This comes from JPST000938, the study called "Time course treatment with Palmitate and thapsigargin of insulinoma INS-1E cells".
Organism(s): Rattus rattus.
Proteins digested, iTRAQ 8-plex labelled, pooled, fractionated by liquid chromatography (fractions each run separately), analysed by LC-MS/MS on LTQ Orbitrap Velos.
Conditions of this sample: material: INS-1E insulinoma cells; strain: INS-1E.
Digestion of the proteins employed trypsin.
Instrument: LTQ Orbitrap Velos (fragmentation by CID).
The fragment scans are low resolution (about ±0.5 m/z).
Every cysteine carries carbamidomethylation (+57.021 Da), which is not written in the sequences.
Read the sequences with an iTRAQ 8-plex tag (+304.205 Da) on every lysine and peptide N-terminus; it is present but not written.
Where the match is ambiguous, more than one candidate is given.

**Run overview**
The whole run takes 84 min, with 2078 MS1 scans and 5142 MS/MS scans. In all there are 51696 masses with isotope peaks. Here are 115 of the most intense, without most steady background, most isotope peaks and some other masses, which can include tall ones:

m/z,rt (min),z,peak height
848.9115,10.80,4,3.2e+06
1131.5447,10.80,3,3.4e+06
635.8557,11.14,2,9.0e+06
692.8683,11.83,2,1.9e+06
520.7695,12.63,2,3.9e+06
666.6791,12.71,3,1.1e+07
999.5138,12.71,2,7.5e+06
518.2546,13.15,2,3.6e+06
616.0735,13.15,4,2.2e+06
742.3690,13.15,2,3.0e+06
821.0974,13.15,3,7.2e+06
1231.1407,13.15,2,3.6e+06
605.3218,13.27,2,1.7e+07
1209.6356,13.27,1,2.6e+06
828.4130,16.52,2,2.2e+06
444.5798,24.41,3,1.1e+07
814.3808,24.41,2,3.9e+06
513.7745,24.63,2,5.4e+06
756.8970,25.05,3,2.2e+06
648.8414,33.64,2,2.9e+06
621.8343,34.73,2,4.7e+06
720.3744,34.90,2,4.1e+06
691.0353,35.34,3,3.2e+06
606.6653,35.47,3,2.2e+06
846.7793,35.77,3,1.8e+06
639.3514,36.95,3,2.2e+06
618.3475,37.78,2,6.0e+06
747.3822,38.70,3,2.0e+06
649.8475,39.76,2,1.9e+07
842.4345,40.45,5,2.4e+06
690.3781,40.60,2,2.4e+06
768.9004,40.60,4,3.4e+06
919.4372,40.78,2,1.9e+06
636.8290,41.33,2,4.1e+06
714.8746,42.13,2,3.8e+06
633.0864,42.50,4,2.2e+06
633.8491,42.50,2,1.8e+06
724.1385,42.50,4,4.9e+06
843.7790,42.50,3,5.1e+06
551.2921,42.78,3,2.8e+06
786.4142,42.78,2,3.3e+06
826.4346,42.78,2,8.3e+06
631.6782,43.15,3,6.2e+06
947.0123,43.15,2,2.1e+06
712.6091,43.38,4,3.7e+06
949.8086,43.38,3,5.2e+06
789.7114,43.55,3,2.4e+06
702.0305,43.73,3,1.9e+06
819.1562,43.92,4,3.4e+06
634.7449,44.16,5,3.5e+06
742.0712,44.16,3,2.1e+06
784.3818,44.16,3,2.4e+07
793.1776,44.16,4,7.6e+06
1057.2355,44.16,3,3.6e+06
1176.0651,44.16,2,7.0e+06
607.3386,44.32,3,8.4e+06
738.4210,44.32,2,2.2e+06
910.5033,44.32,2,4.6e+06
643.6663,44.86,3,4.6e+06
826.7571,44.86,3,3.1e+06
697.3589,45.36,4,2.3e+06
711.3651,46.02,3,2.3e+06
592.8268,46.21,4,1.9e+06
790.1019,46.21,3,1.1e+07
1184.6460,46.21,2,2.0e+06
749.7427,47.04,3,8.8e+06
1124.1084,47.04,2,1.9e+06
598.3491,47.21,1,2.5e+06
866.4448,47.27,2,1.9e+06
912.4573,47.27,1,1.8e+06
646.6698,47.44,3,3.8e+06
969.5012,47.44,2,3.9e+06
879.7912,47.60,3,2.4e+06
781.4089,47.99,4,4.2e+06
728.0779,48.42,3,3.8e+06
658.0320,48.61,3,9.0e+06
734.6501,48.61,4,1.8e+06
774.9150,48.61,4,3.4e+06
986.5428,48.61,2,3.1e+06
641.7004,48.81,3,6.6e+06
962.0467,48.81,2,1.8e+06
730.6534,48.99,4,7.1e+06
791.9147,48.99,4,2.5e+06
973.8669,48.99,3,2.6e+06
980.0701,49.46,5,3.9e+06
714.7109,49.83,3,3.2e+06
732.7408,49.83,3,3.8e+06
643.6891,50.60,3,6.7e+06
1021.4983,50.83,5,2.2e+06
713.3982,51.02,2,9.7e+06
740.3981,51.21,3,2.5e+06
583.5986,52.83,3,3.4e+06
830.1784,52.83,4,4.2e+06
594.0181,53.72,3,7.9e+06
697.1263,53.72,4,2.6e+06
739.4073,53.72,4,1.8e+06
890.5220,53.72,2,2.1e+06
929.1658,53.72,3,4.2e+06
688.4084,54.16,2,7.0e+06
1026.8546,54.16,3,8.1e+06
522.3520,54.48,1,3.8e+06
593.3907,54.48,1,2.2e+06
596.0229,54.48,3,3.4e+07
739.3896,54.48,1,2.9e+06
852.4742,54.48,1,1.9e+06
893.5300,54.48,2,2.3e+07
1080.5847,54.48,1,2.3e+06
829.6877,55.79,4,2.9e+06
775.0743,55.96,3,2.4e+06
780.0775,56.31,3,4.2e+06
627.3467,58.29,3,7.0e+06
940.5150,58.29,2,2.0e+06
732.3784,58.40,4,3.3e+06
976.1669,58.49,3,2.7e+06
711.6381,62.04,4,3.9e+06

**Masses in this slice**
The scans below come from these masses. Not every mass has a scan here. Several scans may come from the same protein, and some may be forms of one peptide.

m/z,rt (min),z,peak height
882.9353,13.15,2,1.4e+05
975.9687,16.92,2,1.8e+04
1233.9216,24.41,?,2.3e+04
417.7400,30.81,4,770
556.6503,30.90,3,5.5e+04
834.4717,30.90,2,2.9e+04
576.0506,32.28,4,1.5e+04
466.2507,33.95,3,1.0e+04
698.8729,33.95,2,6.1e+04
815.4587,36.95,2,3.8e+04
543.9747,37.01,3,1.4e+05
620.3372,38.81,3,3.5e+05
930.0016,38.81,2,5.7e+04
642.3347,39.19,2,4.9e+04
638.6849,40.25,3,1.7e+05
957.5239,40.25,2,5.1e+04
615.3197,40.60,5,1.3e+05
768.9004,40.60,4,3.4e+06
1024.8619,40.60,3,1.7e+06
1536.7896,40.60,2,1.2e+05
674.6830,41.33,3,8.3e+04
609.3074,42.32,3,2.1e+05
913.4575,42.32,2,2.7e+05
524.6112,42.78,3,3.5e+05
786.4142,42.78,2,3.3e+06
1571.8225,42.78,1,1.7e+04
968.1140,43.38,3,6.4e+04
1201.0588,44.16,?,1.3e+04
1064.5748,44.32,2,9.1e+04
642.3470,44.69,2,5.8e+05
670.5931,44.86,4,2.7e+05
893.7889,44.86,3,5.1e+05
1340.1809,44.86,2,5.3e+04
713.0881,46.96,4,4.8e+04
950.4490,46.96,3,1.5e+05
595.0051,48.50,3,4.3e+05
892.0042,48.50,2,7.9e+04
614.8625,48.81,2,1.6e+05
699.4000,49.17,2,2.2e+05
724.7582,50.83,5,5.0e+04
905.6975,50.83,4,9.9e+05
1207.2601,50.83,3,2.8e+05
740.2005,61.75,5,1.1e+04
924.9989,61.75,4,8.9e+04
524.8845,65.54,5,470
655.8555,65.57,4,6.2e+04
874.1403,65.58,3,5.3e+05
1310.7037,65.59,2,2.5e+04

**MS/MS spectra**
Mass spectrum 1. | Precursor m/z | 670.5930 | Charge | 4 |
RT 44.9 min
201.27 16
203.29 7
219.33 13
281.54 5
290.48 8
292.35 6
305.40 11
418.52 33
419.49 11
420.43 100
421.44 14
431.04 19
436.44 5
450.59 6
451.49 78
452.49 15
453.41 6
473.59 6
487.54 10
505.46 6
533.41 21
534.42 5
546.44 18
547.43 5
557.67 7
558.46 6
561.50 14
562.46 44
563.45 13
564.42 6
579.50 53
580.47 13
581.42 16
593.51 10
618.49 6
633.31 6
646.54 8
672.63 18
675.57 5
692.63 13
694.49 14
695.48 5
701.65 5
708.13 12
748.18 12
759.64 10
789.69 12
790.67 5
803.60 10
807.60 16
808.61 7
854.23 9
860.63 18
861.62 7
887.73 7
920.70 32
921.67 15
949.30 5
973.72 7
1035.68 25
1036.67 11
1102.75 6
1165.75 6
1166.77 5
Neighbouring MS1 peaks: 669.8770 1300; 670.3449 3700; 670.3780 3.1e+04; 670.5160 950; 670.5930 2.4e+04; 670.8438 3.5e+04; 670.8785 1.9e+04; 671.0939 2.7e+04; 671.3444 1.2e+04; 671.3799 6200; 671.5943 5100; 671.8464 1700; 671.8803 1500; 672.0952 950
Match: IQEQGIEYQTAM(ox)DCLQK (prob. 99%)
Fragment matches:
y1 451.49
y2 579.50
y2-NH3 562.46
b1 418.52
b5^2+ 431.04
b2 546.44
b5 860.63
y1 M+1 452.49
y2-H2O 561.50
y2-NH3 M+1 563.45
y2 M+1 580.47
y3 692.63
y9^2+ 708.13
b10^2+ 748.18
y10^2+ 789.69
b1 M+1 419.49
y7^2+ 593.51
b6^2+ 487.54
b4 803.60
y11^2+ 854.23
y2^2+ 290.48
b5 M+1 861.62
b6 973.72
b7 1102.75
b2 M+1 547.43

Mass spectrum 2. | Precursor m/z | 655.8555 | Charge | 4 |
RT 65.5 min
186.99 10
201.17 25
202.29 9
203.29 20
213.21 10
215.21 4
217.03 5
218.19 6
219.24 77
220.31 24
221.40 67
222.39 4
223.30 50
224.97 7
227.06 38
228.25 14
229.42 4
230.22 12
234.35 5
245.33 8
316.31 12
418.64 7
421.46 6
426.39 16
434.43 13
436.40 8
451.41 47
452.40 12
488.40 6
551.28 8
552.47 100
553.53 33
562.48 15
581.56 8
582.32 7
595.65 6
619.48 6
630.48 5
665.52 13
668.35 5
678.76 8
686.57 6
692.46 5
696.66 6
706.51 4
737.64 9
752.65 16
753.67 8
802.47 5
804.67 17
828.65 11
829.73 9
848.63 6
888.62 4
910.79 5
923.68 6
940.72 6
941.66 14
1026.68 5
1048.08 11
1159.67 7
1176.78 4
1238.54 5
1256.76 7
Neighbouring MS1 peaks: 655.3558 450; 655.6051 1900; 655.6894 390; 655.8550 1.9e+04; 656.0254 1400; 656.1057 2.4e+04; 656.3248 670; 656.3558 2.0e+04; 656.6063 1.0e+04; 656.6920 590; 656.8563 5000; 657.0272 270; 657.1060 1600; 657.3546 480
Match: EM(ox)SCIAEDVIIVTSSLTK (prob. 99%)
Fragment matches:
y2 552.47
y1 451.41
y4 752.65
b5 941.66
y3 665.52
b1 434.43
y1 M+1 452.40
b4 828.65
b2 581.56
b9^2+ 678.76
y4 M+1 753.67
b8 1256.76
y6 940.72
b3 668.35

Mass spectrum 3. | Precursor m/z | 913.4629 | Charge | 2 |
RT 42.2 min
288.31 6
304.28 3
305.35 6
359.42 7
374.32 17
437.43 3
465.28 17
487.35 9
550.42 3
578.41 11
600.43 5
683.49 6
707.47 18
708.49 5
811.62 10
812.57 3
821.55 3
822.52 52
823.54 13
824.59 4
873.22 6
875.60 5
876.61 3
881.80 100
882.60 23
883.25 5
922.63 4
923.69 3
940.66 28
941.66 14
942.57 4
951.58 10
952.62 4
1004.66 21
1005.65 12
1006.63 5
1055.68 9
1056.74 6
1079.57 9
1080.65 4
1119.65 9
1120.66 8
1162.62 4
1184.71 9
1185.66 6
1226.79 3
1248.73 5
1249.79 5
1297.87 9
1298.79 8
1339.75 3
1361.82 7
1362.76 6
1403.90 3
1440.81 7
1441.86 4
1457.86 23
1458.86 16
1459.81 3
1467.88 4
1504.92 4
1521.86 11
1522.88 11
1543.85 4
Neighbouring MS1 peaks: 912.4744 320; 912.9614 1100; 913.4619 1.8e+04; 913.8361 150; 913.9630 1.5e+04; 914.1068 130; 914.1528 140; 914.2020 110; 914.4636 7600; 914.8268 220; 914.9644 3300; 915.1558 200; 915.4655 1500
Match: CLEDEQM(ox)LQAIR (prob. 90%)
Fragment matches:
b4 822.52
y8 1004.66
b3 707.47
b1 465.28
y6^2+ 374.32
b4 M+1 823.54
y8 M+1 1005.65
b2 578.41
b10-NH3 M+1 1522.88
b10-NH3 1521.86
b5 951.58
y9 1119.65
y4 487.35
b6 1079.57
y9 M+1 1120.66
y11 1361.82
y3 359.42
y2 288.31
y11 M+1 1362.76
b3 M+1 708.49
y10 1248.73
y5 600.43
y7 875.60
y10 M+1 1249.79
b9 1467.88
b6 M+1 1080.65
b5 M+1 952.62
a2 550.42
a1 437.43
y7 M+1 876.61
b8 1339.75

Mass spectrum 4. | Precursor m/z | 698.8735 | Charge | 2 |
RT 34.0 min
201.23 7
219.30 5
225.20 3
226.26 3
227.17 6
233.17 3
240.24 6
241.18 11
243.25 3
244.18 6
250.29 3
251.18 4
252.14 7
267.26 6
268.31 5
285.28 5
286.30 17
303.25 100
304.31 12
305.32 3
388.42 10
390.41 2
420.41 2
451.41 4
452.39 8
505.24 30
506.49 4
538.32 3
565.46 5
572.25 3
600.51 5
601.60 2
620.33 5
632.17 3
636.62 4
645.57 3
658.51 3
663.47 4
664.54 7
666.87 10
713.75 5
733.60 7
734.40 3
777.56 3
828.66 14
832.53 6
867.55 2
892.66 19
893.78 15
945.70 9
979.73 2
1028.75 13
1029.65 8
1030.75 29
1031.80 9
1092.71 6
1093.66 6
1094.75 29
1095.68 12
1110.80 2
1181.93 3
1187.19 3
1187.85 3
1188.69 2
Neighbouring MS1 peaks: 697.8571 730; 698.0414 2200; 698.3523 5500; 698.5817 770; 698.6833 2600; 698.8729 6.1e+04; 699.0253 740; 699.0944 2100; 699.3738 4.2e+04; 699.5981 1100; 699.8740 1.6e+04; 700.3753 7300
Match: M(ox)LVLDSDQR (prob. 99%)
Fragment matches:
y2 303.25
y4 505.24
b7 1094.75
b5 892.66
y2-NH3 286.30
b7 M+1 1095.68
y8 945.70
b1 452.39
y6 733.60
b3 664.54
y7 832.53
y5 620.33
b2 565.46
y2-H2O 285.28
a3 636.62
y6 M+1 734.40
b4 777.56
b6 979.73

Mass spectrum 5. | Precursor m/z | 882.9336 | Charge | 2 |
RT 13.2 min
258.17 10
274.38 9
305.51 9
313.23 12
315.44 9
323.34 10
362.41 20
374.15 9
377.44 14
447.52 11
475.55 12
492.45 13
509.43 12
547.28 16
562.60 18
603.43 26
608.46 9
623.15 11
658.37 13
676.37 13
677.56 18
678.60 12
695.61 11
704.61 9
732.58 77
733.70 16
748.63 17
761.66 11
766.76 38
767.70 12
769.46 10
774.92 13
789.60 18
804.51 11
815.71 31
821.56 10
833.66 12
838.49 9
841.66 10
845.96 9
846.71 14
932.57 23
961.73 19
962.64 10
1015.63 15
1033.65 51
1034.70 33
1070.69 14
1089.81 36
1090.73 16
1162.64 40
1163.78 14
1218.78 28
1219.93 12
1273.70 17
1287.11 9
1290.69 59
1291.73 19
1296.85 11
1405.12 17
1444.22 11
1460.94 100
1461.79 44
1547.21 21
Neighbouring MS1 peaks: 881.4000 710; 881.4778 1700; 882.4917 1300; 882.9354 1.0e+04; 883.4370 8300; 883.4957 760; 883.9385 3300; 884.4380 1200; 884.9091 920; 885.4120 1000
Match: no peptide assigned

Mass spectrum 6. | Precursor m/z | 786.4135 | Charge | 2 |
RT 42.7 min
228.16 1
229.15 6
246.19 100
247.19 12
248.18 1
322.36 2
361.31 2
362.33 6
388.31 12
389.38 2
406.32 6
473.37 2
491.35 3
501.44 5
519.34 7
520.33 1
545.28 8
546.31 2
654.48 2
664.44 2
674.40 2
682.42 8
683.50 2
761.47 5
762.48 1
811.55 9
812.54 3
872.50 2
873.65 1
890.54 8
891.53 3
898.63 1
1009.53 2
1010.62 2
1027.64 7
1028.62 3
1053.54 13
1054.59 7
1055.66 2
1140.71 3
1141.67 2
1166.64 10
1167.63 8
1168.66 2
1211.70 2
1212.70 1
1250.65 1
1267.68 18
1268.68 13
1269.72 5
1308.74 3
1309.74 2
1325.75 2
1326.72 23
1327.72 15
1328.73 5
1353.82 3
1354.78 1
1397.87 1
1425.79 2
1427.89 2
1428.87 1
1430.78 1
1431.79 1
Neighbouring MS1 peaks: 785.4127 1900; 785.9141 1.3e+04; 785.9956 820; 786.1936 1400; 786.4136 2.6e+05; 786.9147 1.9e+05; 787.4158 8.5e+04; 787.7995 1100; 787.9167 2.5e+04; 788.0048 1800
Match: TLYESELADAR (prob. 99%)
Fragment matches:
y2 246.19
b9 1326.72
b9 M+1 1327.72
y9 1053.54
y10 1166.64
b4 811.55
y8 890.54
b3 682.42
y5 545.28
y10 M+1 1167.63
b6 1027.64
y9 M+1 1054.59
b2 519.34
b1 406.32
y2-NH3 229.15
y7 761.47
b2-H2O 501.44
a2 491.35
b4 M+1 812.54
b6 M+1 1028.62
y8 M+1 891.53
b7 1140.71
b9-H2O 1308.74
a3 654.48
b7 M+1 1141.67
y3 361.31
b3-H2O 664.44
b6-H2O 1009.53
y5 M+1 546.31
y8-H2O 872.50
b8 1211.70
b3 M+1 683.50
b2 M+1 520.33
b8 M+1 1212.70
y7 M+1 762.48
y8-H2O M+1 873.65

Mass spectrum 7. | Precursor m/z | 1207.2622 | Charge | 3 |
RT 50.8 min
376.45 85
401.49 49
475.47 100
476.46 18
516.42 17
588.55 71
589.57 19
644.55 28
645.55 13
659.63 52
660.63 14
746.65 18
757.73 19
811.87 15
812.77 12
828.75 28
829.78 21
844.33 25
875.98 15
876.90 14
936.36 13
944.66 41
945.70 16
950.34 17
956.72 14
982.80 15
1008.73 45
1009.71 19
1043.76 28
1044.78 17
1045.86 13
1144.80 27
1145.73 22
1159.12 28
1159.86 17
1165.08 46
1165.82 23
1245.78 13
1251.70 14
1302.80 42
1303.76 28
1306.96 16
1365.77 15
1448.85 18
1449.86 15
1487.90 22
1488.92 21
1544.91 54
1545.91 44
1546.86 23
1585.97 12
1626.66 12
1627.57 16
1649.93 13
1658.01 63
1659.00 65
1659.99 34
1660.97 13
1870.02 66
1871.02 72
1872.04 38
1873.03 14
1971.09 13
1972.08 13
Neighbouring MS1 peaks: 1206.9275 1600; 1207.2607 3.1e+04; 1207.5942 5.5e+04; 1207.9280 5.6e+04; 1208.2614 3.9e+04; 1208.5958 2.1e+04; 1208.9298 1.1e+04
Match: AVLASM(ox)DNENM(ox)HTPDIGGQGTTSQAIQDIIR (prob. 99%)
Fragment matches:
b2 475.47
b1 376.45
y18 M+1 1871.02
b3 588.55
y18 1870.02
y16 M+1 1659.00
y16 1658.01
y15 1544.91
b4 659.63
y3 401.49
b7 1008.73
y15 M+1 1545.91
y12 1302.80
y5 644.55
y12 M+1 1303.76
y7 828.75
y9 1043.76
y10 1144.80
y10 M+1 1145.73
y14 1487.90
b7 M+1 1009.71
b3 M+1 589.57
y6 757.73
b2 M+1 476.46
b5 746.65
b19^2+ 1159.86
y9 M+1 1044.78
y4 516.42
y24^2+ 1306.96
b10 1365.77
b13^2+ 875.98
b4 M+1 660.63
b9 1251.70
y8 956.72
b12 1649.93
y11 1245.78
y19 1971.09
y19 M+1 1972.08
y5 M+1 645.55

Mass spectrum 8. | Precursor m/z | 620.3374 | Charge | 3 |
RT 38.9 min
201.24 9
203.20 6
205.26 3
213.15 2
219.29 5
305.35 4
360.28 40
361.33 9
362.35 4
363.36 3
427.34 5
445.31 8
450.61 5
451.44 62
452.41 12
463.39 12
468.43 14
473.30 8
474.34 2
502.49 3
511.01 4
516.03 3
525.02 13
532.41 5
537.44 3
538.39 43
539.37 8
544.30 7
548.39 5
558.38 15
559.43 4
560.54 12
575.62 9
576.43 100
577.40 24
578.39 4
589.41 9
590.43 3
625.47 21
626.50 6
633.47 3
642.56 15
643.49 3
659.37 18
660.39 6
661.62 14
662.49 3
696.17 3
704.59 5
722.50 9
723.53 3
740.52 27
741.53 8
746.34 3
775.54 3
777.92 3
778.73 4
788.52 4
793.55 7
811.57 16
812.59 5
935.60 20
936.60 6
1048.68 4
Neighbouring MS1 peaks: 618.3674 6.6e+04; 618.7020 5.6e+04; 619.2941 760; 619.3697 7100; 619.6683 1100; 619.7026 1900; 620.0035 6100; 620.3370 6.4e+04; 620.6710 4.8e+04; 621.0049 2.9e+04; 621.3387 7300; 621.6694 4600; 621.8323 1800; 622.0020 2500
Match: GTIPDM(ox)IADSSK (prob. 99%)
Fragment matches:
b3 576.43
y1 451.44
y2 538.39
y4 740.52
b3 M+1 577.40
y3 625.47
b6 935.60
y5 811.57
b3-H2O 558.38
y9^2+ 642.56
b10^2+ 661.62
b6^2+ 468.43
b7^2+ 525.02
b2 463.39
y1 M+1 452.41
b8^2+ 560.54
y4-H2O 722.50
y4 M+1 741.53
y2 M+1 539.37
b2-H2O 445.31
y5-H2O 793.55
b6 M+1 936.60
y3 M+1 626.50
y5 M+1 812.59
a3 548.39
b5 788.52
b3-H2O M+1 559.43
b7 1048.68
y9-H2O^2+ 633.47

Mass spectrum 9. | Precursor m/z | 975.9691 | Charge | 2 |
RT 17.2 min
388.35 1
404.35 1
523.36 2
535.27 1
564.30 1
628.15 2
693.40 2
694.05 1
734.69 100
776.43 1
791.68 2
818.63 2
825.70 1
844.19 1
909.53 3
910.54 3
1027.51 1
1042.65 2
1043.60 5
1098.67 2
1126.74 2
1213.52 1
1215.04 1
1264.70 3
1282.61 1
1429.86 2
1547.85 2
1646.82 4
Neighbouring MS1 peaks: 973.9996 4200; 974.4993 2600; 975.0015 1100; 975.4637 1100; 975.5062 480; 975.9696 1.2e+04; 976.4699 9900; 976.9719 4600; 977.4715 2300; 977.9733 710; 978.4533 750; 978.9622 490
Match: VCETDGCSSEAK (prob. 90%)
Fragment matches:
b5 909.53
b10 1429.86
y7 1042.65
b3 693.40

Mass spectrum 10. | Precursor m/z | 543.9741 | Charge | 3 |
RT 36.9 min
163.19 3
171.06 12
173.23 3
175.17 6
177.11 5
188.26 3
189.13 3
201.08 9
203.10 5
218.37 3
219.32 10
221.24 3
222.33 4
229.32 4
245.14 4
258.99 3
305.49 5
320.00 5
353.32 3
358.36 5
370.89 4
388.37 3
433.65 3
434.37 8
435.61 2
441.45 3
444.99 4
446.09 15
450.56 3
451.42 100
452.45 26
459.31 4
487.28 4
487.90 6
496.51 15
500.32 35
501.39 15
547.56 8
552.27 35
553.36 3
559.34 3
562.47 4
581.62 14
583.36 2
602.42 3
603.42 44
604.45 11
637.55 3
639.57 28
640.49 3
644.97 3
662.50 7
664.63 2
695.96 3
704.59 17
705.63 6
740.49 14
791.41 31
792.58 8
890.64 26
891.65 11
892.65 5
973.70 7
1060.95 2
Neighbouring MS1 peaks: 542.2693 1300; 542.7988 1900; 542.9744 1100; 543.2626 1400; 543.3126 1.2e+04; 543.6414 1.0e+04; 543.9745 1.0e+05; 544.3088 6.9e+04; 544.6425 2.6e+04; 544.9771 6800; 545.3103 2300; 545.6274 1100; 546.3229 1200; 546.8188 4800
Match: ELDEVTSTK (prob. 99%)
Fragment matches:
y1 451.42
y2 552.27
b4 791.41
y3 639.57
b5 890.64
y1 M+1 452.45
b5^2+ 446.09
b6^2+ 496.51
y4 740.49
b8-H2O^2+ 581.62
b5 M+1 891.65
b2 547.56
b4 M+1 792.58
b3 662.50
y4^2+ 370.89
y2 M+1 553.36
y3 M+1 640.49

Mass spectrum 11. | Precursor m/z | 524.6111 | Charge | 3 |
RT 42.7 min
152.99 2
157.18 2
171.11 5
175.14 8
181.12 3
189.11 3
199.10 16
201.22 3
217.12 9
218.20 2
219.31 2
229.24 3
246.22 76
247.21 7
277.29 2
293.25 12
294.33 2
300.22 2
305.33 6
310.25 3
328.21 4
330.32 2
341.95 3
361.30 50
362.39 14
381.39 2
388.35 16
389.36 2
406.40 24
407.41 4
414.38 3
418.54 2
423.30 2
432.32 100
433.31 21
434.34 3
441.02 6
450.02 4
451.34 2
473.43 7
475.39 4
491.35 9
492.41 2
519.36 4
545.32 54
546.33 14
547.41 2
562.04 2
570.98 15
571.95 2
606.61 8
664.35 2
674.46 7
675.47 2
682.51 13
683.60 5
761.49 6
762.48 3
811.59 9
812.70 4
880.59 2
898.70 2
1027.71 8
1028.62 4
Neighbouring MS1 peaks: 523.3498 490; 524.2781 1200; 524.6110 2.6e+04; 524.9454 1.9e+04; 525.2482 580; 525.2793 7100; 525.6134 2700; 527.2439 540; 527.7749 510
The same neutral mass as scan 6, in a different charge state and at about the same time. Shared peaks include that scan's b2, b3, b4, b6, y2, y3, y5 and y7.
Match: TLYESELADAR (prob. 99%)
Fragment matches:
y4 432.32
y2 246.22
y5 545.32
y3 361.30
b1 406.40
y4 M+1 433.31
b7^2+ 570.98
y3 M+1 362.39
y5 M+1 546.33
b3 682.51
b4 811.59
a2 491.35
b8^2+ 606.61
y1 175.14
b6 1027.71
y6 674.46
y7 761.49
b3 M+1 683.60
b6 M+1 1028.62
b2 519.36
b4 M+1 812.70
b1 M+1 407.41
b5^2+ 450.02
y7 M+1 762.48
y2-NH3 229.24
y4-H2O 414.38
b7-H2O^2+ 562.04
y6 M+1 675.47

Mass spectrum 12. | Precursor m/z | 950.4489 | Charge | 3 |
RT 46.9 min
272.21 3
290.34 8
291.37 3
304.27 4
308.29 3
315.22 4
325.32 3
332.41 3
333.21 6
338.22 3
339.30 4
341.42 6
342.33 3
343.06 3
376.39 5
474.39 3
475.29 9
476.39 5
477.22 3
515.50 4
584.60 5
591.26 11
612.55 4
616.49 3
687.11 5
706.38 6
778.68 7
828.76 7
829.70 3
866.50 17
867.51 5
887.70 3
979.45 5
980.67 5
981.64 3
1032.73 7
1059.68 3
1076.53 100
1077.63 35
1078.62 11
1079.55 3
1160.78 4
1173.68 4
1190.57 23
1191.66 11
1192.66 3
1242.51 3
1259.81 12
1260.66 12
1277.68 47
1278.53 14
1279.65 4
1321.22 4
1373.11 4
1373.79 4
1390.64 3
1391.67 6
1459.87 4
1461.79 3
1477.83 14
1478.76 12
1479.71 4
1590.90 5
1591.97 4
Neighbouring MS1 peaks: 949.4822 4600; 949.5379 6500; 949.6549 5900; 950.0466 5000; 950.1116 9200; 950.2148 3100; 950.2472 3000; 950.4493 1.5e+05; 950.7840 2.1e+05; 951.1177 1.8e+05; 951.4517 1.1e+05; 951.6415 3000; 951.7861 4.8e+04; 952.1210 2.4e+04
Match: AVHSEGM(ox)QVLSLSNPLCDDGEDR (prob. 99%)
Fragment matches:
y9 1076.53
y11 1277.68
y9 M+1 1077.63
y10 1190.57
y7 866.50
y11 M+1 1278.53
y13 1477.83
b9 1259.81
y13 M+1 1478.76
b9 M+1 1260.66
y10 M+1 1191.66
y5 591.26
b2 475.29
y2 290.34
b5 828.76
b7 1032.73
y6 706.38
b1 376.39
y14 1590.90
y8 979.45
a3 584.60
y7 M+1 867.51
y14 M+1 1591.97
b3 612.55
b8 1160.78
y10-NH3 1173.68
b11 1459.87
y2-H2O 272.21
b5 M+1 829.70
y12 1390.64
b14^2+ 887.70

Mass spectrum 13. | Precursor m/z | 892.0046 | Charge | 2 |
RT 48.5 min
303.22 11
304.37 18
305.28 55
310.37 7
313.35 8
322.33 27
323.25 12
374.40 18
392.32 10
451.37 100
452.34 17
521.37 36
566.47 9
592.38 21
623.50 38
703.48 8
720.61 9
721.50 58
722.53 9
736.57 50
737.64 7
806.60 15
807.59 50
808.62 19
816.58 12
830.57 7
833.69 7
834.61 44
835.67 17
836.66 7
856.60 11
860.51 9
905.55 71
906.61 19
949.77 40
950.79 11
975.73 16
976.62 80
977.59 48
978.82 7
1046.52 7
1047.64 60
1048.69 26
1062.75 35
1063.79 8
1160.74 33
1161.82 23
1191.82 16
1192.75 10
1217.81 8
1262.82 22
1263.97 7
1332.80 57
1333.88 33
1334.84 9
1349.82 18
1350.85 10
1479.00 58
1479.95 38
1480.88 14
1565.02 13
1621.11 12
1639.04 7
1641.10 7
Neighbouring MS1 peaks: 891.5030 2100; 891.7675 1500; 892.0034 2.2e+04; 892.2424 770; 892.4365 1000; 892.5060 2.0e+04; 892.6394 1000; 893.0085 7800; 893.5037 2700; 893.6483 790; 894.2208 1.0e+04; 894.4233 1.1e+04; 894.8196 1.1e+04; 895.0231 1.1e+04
Match: SEAELAAALGDK (prob. 99%)
Fragment matches:
y1 451.37
b7 976.62
b6 905.55
b8 1047.64
b4 721.50
b11 1332.80
y5 807.59
y4 736.57
b7 M+1 977.59
b5 834.61
y7 949.77
y3 623.50
b2 521.37
y8 1062.75
b9 1160.74
b11 M+1 1333.88
b8 M+1 1048.69
b9 M+1 1161.82
y10 1262.82
b3 592.38
b6 M+1 906.61
y5 M+1 808.62
b5 M+1 835.67
y1 M+1 452.34
y9 1191.82
a5 806.60
b5-H2O 816.58
y7 M+1 950.79
y9 M+1 1192.75
b1 392.32
y2 566.47
y6-H2O 860.51
b4 M+1 722.53
y8 M+1 1063.79
b4-H2O 703.48
b10 1217.81
y10 M+1 1263.97
y4 M+1 737.64

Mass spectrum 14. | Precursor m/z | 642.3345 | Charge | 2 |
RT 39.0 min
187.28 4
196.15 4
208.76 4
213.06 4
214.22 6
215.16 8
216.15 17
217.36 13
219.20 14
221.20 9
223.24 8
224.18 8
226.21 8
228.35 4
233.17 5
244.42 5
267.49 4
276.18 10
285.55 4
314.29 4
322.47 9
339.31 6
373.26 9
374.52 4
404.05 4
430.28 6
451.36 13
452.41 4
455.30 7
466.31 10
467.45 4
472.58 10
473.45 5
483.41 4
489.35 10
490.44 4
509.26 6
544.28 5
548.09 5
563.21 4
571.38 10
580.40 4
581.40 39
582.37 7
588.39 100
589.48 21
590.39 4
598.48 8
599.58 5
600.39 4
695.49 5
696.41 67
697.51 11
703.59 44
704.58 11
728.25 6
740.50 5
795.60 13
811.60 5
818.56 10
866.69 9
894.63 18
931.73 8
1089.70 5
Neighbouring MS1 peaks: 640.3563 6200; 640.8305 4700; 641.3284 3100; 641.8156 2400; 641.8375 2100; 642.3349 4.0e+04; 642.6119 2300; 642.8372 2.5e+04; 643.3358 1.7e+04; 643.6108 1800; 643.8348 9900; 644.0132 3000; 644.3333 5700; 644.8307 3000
Match: FEDTGGPTR (prob. 90%)
Fragment matches:
y6 588.39
b3 696.41
y7 703.59
b2 581.40
y6 M+1 589.48
b3 M+1 697.51
y7 M+1 704.58
y2 276.18
y6-NH3 571.38
y3 373.26
b2 M+1 582.37
y4 430.28

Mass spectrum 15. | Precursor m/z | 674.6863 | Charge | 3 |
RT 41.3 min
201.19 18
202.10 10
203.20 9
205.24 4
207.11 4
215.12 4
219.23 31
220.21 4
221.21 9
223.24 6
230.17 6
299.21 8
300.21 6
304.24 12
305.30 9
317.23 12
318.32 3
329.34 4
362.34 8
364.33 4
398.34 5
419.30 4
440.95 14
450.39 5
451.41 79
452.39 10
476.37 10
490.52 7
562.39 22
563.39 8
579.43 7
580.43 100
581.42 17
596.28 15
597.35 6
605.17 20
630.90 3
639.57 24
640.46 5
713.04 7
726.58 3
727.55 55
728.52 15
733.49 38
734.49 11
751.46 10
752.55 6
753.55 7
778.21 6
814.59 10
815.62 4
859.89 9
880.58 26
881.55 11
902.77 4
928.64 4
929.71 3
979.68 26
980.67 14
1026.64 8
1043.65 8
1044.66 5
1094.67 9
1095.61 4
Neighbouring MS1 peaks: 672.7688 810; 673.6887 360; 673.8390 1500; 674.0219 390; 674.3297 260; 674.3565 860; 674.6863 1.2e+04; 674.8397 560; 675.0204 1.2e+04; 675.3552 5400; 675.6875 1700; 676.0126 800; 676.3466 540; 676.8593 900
Match: GNEQFVDNSFEK (prob. 99%)
Fragment matches:
y2 580.43
y1 451.41
y3 727.55
b4 733.49
b5 880.58
b6 979.68
b9-H2O^2+ 639.57
b8^2+ 605.17
y2 M+1 581.42
y3 M+1 728.52
b5^2+ 440.95
b6 M+1 980.67
b4 M+1 734.49
b5 M+1 881.55
y1 M+1 452.39
b2 476.37
y4 814.59
b7 1094.67
b1 362.34
y6-NH3 1026.64
y6 1043.65
b10-H2O^2+ 713.04
b6^2+ 490.52
y6 M+1 1044.66
y5 928.64
y4 M+1 815.62
y3^2+ 364.33
b7 M+1 1095.61

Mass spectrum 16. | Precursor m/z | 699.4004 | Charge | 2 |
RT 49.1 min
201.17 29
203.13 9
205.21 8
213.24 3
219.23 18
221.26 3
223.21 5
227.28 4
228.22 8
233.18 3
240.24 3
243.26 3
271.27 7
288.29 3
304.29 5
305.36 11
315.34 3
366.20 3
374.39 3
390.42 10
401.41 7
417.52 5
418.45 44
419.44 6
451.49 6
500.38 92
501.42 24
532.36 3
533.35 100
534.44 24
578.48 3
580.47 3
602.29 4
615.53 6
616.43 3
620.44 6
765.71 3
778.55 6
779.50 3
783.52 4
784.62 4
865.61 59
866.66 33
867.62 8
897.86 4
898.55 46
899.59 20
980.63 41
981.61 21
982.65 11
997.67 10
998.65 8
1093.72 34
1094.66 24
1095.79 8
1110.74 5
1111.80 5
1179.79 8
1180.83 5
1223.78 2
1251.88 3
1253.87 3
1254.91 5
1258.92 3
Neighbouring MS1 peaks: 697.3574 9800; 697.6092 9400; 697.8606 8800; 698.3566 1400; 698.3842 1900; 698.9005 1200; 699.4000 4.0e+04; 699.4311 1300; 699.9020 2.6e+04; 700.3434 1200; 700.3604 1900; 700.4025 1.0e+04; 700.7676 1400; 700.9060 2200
Match: IDSYDVIIR (prob. 99%)
Fragment matches:
b2 533.35
y4 500.38
y7 865.61
b5 898.55
b1 418.45
y8 980.63
y7 M+1 866.66
y4 M+1 501.42
b2 M+1 534.44
y8 M+1 981.61
b5 M+1 899.59
a1 390.42
b6 997.67
y3 401.41
y2-NH3 271.27
b1 M+1 419.44
y5 615.53
b3 620.44
y6 778.55
b7 1110.74
b4 783.52
y2 288.29
y5 M+1 616.43
y6 M+1 779.50
b8 1223.78

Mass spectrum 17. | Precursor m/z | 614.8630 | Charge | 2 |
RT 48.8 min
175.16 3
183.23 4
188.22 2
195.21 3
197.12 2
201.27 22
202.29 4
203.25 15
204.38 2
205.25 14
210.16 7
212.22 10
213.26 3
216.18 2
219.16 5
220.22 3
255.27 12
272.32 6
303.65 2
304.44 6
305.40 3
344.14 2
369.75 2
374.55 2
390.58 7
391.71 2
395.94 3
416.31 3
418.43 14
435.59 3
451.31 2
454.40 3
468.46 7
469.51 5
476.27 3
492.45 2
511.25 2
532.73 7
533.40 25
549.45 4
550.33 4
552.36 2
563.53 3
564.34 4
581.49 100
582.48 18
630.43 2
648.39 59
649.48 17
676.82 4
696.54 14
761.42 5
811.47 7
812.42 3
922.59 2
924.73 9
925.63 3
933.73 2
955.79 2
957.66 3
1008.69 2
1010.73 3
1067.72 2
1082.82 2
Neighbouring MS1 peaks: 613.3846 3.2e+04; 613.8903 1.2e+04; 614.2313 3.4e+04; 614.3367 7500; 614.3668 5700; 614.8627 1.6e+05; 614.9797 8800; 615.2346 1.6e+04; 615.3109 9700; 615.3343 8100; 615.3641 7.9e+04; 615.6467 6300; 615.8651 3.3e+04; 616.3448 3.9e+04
Match: LDDLPVPR (prob. 99%)
Fragment matches:
y5 581.49
b3 648.39
b2 533.40
y5 M+1 582.48
b3 M+1 649.48
b1 418.43
y6 696.54
y2-NH3 255.27
y7 811.47
y4 468.46
y2 272.32
b4 761.42
y1 175.16
b6 957.66
y7 M+1 812.42
b3-H2O 630.43

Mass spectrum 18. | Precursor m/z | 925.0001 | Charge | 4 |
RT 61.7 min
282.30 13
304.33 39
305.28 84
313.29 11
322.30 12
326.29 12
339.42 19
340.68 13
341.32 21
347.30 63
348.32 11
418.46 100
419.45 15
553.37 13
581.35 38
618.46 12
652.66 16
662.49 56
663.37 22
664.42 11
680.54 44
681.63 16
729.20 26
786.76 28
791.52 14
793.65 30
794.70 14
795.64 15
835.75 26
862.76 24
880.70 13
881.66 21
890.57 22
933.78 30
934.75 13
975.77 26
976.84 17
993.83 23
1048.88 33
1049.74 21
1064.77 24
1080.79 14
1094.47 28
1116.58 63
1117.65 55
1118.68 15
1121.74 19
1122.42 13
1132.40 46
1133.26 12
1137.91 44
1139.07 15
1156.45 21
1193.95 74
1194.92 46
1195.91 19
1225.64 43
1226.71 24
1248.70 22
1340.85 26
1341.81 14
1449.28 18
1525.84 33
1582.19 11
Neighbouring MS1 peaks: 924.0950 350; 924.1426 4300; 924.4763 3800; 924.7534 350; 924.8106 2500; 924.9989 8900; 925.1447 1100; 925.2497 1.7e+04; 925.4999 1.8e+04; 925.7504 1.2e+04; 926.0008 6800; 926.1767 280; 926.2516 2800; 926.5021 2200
Match: IYVISLAEPRLPLQLDDAIRPEVEGEEDGR (prob. 99%)
Fragment matches:
b1 418.46
b8 1193.95
y10 1116.58
y3 347.30
y6 or b3-H2O 662.49
y10 M+1 1117.65
b8 M+1 1194.92
b3 680.54
b2 581.35
b4 793.65
y14^2+ 786.76
y22^3+ or y15-NH3^2+ 835.75
y13^2+ 729.20
b6-H2O 975.77
b7 1064.77
b6 993.83
y8 890.57
b6-H2O M+1 976.84
b3 M+1 681.63
b1 M+1 419.45
y7 791.52
b4 M+1 794.70
b5 880.70

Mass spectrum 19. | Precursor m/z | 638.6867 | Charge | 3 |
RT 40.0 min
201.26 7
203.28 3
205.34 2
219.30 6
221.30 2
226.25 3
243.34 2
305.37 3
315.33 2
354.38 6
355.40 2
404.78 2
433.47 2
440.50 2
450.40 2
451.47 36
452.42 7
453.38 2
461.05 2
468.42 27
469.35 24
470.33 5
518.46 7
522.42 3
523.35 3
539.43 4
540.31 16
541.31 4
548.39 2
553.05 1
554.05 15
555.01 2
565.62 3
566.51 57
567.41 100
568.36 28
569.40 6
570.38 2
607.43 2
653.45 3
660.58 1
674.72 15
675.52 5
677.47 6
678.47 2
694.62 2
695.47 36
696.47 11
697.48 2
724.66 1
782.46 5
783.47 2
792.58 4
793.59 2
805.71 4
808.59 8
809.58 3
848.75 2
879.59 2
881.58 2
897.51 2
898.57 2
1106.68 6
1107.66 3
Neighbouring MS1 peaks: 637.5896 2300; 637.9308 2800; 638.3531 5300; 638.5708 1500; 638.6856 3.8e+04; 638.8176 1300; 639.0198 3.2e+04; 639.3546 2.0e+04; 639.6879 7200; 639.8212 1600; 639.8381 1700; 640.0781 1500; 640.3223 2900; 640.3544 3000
Match: YVPQQDALEDK (prob. 99%)
Fragment matches:
b2 567.41
y2 566.51
y1 451.47
y3 695.47
b2 M+1 568.36
b1 468.42
b7^2+ 554.05
y9^2+ 674.72
y3 M+1 696.47
y4 808.59
y1 M+1 452.42
b6^2+ 518.46
y3-H2O 677.47
b7 1106.68
a2 539.43
b4 792.58
y4 M+1 809.58
b7 M+1 1107.66
y1^2+ 226.25
y2-H2O 548.39
y5 879.59
b4 M+1 793.59

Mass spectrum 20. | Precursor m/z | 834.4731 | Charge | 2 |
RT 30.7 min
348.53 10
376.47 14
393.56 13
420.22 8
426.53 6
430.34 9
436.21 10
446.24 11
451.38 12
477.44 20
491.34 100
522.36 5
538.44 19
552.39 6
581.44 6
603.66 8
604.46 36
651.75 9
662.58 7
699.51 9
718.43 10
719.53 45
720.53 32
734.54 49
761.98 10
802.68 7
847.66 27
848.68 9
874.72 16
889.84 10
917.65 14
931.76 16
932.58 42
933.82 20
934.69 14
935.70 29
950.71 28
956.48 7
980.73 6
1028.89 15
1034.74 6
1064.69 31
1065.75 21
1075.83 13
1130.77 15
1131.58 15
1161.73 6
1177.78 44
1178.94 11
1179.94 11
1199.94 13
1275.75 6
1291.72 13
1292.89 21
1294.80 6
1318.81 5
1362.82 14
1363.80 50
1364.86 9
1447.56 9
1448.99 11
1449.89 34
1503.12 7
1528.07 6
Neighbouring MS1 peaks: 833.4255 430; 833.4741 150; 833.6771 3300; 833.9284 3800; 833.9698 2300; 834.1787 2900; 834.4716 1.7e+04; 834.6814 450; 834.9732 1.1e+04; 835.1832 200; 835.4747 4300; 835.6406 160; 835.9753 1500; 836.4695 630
Match: ADIDQSPVSK (prob. 99%)
Fragment matches:
b2 491.34
y4 734.54
b4 719.53
y8 1177.78
b3 604.46
y7 1064.69
b5 847.66
y9 1292.89
y7 M+1 1065.75
y2 538.44
b8 1130.77
b6-NH3 917.65
b1 376.47
y1 451.38
y8 M+1 1178.94
b5 M+1 848.68
y9-NH3 1275.75

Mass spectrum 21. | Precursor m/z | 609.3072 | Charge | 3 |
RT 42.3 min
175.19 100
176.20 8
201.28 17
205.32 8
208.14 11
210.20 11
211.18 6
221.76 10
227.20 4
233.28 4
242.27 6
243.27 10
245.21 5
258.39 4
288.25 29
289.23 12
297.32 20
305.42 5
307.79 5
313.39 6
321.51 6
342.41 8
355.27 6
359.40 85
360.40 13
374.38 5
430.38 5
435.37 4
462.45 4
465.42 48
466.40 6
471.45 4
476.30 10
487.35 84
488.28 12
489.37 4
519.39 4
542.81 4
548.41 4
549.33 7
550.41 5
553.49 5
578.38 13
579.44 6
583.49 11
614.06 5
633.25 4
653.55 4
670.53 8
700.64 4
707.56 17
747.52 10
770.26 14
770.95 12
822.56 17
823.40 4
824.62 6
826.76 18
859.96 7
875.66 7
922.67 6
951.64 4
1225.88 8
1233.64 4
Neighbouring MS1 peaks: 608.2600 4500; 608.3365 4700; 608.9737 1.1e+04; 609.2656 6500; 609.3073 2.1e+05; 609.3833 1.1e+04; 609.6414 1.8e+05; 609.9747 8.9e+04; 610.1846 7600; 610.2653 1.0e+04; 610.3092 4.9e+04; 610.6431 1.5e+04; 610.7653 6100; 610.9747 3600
The same neutral mass as scan 3, in a different charge state and at about the same time. Shared peaks include scan 3's b3, b4, b5, y2, y3, y4, y6^2+ and y7.
Match: CLEDEQM(ox)LQAIR (prob. 99%)
Fragment matches:
y1 175.19
y3 359.40
y4 487.35
b1 465.42
y2 288.25
b11^2+ 826.76
b3 707.56
b4 822.56
b10^2+ 770.26
b2 578.38
y3 M+1 360.40
y4 M+1 488.28
y5-NH3 583.49
y6 747.52
b5^2+ 476.30
b8^2+ 670.53
y7 875.66
b1 M+1 466.40
b2 M+1 579.44
b7^2+ 614.06
y6^2+ 374.38
b5 951.64
b4 M+1 823.40

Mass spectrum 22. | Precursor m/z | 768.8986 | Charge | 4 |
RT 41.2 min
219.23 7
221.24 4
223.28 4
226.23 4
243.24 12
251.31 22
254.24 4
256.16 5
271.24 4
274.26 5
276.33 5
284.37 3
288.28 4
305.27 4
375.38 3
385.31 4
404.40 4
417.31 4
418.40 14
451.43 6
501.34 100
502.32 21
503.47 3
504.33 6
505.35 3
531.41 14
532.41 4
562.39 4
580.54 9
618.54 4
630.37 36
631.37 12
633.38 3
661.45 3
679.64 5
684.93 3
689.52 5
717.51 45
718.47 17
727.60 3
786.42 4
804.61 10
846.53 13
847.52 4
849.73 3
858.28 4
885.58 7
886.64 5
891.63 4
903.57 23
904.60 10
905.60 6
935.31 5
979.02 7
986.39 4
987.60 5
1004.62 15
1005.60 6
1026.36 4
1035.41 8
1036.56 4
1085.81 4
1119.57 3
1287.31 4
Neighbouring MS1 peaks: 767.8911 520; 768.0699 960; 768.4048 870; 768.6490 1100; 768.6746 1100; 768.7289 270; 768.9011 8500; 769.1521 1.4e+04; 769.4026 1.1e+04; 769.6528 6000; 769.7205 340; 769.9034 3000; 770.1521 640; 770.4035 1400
Match: IISAN(deam)GCKVDNSSLTGESEPQTR (prob. 95%)
Fragment matches:
y4 501.34
y6 717.51
y5 630.37
y8 903.57
y4^2+ 251.31
y4 M+1 502.32
y6 M+1 718.47
y9 1004.62
b1 418.40
b2 531.41
y7 846.53
y5 M+1 631.37
y8 M+1 904.60
b5 804.61
b14^2+ 1035.41
y9 M+1 1005.60
b4 689.52
y9-NH3 987.60
b12^2+ 935.31
y2 276.33
y7 M+1 847.52
b11^2+ 891.63
b15^2+ 1085.81
y3 404.40
b2 M+1 532.41
b3 618.54
b8^2+ 727.60

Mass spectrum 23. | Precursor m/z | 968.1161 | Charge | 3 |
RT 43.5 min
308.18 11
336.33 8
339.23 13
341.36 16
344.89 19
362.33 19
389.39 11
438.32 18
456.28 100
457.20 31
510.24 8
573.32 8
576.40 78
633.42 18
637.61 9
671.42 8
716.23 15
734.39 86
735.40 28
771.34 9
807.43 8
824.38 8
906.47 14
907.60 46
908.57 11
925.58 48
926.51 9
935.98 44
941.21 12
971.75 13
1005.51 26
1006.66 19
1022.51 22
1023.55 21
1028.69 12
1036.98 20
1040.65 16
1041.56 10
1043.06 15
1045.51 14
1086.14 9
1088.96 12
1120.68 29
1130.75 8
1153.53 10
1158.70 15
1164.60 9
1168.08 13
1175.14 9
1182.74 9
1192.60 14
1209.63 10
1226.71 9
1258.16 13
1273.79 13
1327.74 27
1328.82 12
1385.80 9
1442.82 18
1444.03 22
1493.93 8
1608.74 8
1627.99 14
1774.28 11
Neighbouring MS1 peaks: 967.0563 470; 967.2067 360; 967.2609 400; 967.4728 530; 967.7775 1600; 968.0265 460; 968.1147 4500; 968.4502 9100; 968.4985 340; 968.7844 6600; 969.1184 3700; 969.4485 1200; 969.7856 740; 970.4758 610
Match: RDSFDDRGPS(ph)LNPVLDYDHGSR (prob. 75%)
Fragment matches:
y4 456.28
y6 734.39
b2 576.40
b5 925.58
b5-H2O 907.60
y4 M+1 457.20
y19^2+ 1120.68
y6 M+1 735.40
b6-H2O 1022.51
y4-H2O 438.32
b6 1040.65
y10 1158.70
b5-H2O M+1 908.57
b6 M+1 1041.56
b18-H3PO4^2+ 1175.14
b5 M+1 926.51
y12 1385.80

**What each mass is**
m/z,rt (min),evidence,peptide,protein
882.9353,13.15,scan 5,unknown,-
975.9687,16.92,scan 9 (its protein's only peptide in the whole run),VCETDGCSSEAK,Metap1 (rests on one peptide)
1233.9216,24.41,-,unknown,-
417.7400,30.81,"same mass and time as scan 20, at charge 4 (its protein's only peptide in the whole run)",ADIDQSPVSK,Ppig (rests on one peptide)
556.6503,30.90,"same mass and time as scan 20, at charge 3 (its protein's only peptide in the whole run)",ADIDQSPVSK,Ppig (rests on one peptide)
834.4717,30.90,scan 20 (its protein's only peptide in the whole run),ADIDQSPVSK,Ppig (rests on one peptide)
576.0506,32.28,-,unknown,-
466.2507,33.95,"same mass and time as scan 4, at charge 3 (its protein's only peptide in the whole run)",M(ox)LVLDSDQR,Mapk11 (rests on one peptide)
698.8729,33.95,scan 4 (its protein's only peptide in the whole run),M(ox)LVLDSDQR,Mapk11 (rests on one peptide)
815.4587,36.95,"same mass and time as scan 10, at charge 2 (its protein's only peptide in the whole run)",ELDEVTSTK,Gcc2 (rests on one peptide)
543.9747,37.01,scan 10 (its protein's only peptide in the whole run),ELDEVTSTK,Gcc2 (rests on one peptide)
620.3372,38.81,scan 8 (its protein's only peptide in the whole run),GTIPDM(ox)IADSSK,Nae1 (rests on one peptide)
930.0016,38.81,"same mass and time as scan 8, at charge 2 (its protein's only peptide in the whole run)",GTIPDM(ox)IADSSK,Nae1 (rests on one peptide)
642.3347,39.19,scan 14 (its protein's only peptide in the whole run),FEDTGGPTR,Pgbd5 (rests on one peptide)
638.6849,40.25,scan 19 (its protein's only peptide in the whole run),YVPQQDALEDK,Farp1 (rests on one peptide)
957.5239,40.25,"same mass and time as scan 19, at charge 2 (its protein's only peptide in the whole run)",YVPQQDALEDK,Farp1 (rests on one peptide)
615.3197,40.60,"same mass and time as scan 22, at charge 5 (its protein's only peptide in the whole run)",IISAN(deam)GCKVDNSSLTGESEPQTR,Atp1a1 (rests on one peptide)
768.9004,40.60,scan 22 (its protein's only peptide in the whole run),IISAN(deam)GCKVDNSSLTGESEPQTR,Atp1a1 (rests on one peptide)
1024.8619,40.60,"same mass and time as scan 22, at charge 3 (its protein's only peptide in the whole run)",IISAN(deam)GCKVDNSSLTGESEPQTR,Atp1a1 (rests on one peptide)
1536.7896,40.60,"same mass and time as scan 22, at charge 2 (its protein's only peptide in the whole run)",IISAN(deam)GCKVDNSSLTGESEPQTR,Atp1a1 (rests on one peptide)
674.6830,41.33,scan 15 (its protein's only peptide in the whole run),GNEQFVDNSFEK,Ccp110 (rests on one peptide)
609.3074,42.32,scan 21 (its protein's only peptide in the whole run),CLEDEQM(ox)LQAIR,Mtmr7 (rests on one peptide)
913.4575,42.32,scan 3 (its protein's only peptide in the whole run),CLEDEQM(ox)LQAIR,Mtmr7 (rests on one peptide)
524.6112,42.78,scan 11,TLYESELADAR,Lmnb2
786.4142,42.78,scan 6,TLYESELADAR,Lmnb2
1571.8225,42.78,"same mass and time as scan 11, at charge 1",TLYESELADAR,Lmnb2
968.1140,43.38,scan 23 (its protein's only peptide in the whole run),RDSFDDRGPS(ph)LNPVLDYDHGSR (uncertain),"Matr3, if the peptide is right (rests on one peptide)"
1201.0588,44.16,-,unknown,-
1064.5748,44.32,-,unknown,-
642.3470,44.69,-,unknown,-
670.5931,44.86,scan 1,IQEQGIEYQTAM(ox)DCLQK,Akap9
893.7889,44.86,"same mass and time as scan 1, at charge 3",IQEQGIEYQTAM(ox)DCLQK,Akap9
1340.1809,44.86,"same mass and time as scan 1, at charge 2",IQEQGIEYQTAM(ox)DCLQK,Akap9
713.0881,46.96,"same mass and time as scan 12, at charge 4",AVHSEGM(ox)QVLSLSNPLCDDGEDR,Akap9
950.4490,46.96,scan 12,AVHSEGM(ox)QVLSLSNPLCDDGEDR,Akap9
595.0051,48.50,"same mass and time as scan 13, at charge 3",SEAELAAALGDK,Lmnb2
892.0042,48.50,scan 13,SEAELAAALGDK,Lmnb2
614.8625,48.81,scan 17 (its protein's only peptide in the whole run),LDDLPVPR,Zfyve16 (rests on one peptide)
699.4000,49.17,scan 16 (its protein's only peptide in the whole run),IDSYDVIIR,St3gal6 (rests on one peptide)
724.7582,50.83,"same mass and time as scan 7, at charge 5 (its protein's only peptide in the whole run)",AVLASM(ox)DNENM(ox)HTPDIGGQGTTSQAIQDIIR,Idh3g (rests on one peptide)
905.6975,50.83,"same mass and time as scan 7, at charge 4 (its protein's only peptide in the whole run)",AVLASM(ox)DNENM(ox)HTPDIGGQGTTSQAIQDIIR,Idh3g (rests on one peptide)
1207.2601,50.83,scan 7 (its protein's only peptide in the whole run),AVLASM(ox)DNENM(ox)HTPDIGGQGTTSQAIQDIIR,Idh3g (rests on one peptide)
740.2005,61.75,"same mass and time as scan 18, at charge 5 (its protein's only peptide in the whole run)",IYVISLAEPRLPLQLDDAIRPEVEGEEDGR,Dars1 (rests on one peptide)
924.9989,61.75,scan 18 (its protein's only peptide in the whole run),IYVISLAEPRLPLQLDDAIRPEVEGEEDGR,Dars1 (rests on one peptide)
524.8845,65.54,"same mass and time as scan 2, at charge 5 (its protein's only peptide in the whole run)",EM(ox)SCIAEDVIIVTSSLTK,Copg1 (rests on one peptide)
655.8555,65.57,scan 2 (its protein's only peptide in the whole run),EM(ox)SCIAEDVIIVTSSLTK,Copg1 (rests on one peptide)
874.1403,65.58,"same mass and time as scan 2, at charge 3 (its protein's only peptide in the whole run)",EM(ox)SCIAEDVIIVTSSLTK,Copg1 (rests on one peptide)
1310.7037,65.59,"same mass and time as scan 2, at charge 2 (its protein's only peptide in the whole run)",EM(ox)SCIAEDVIIVTSSLTK,Copg1 (rests on one peptide)

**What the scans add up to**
- Scans 1 and 12: 2 peptides of A-kinase anchoring protein 9 (Akap9, A0A0G2K548, Rattus norvegicus). These scans cover residues 2892-2914 and 3011-3027 of its 3847 residues.
- Scans 6, 11 and 13: 2 peptides of Lamin B2 (Lmnb2, D3ZLC1, Rattus norvegicus). These scans cover residues 90-100 and 155-166 of its 640 residues.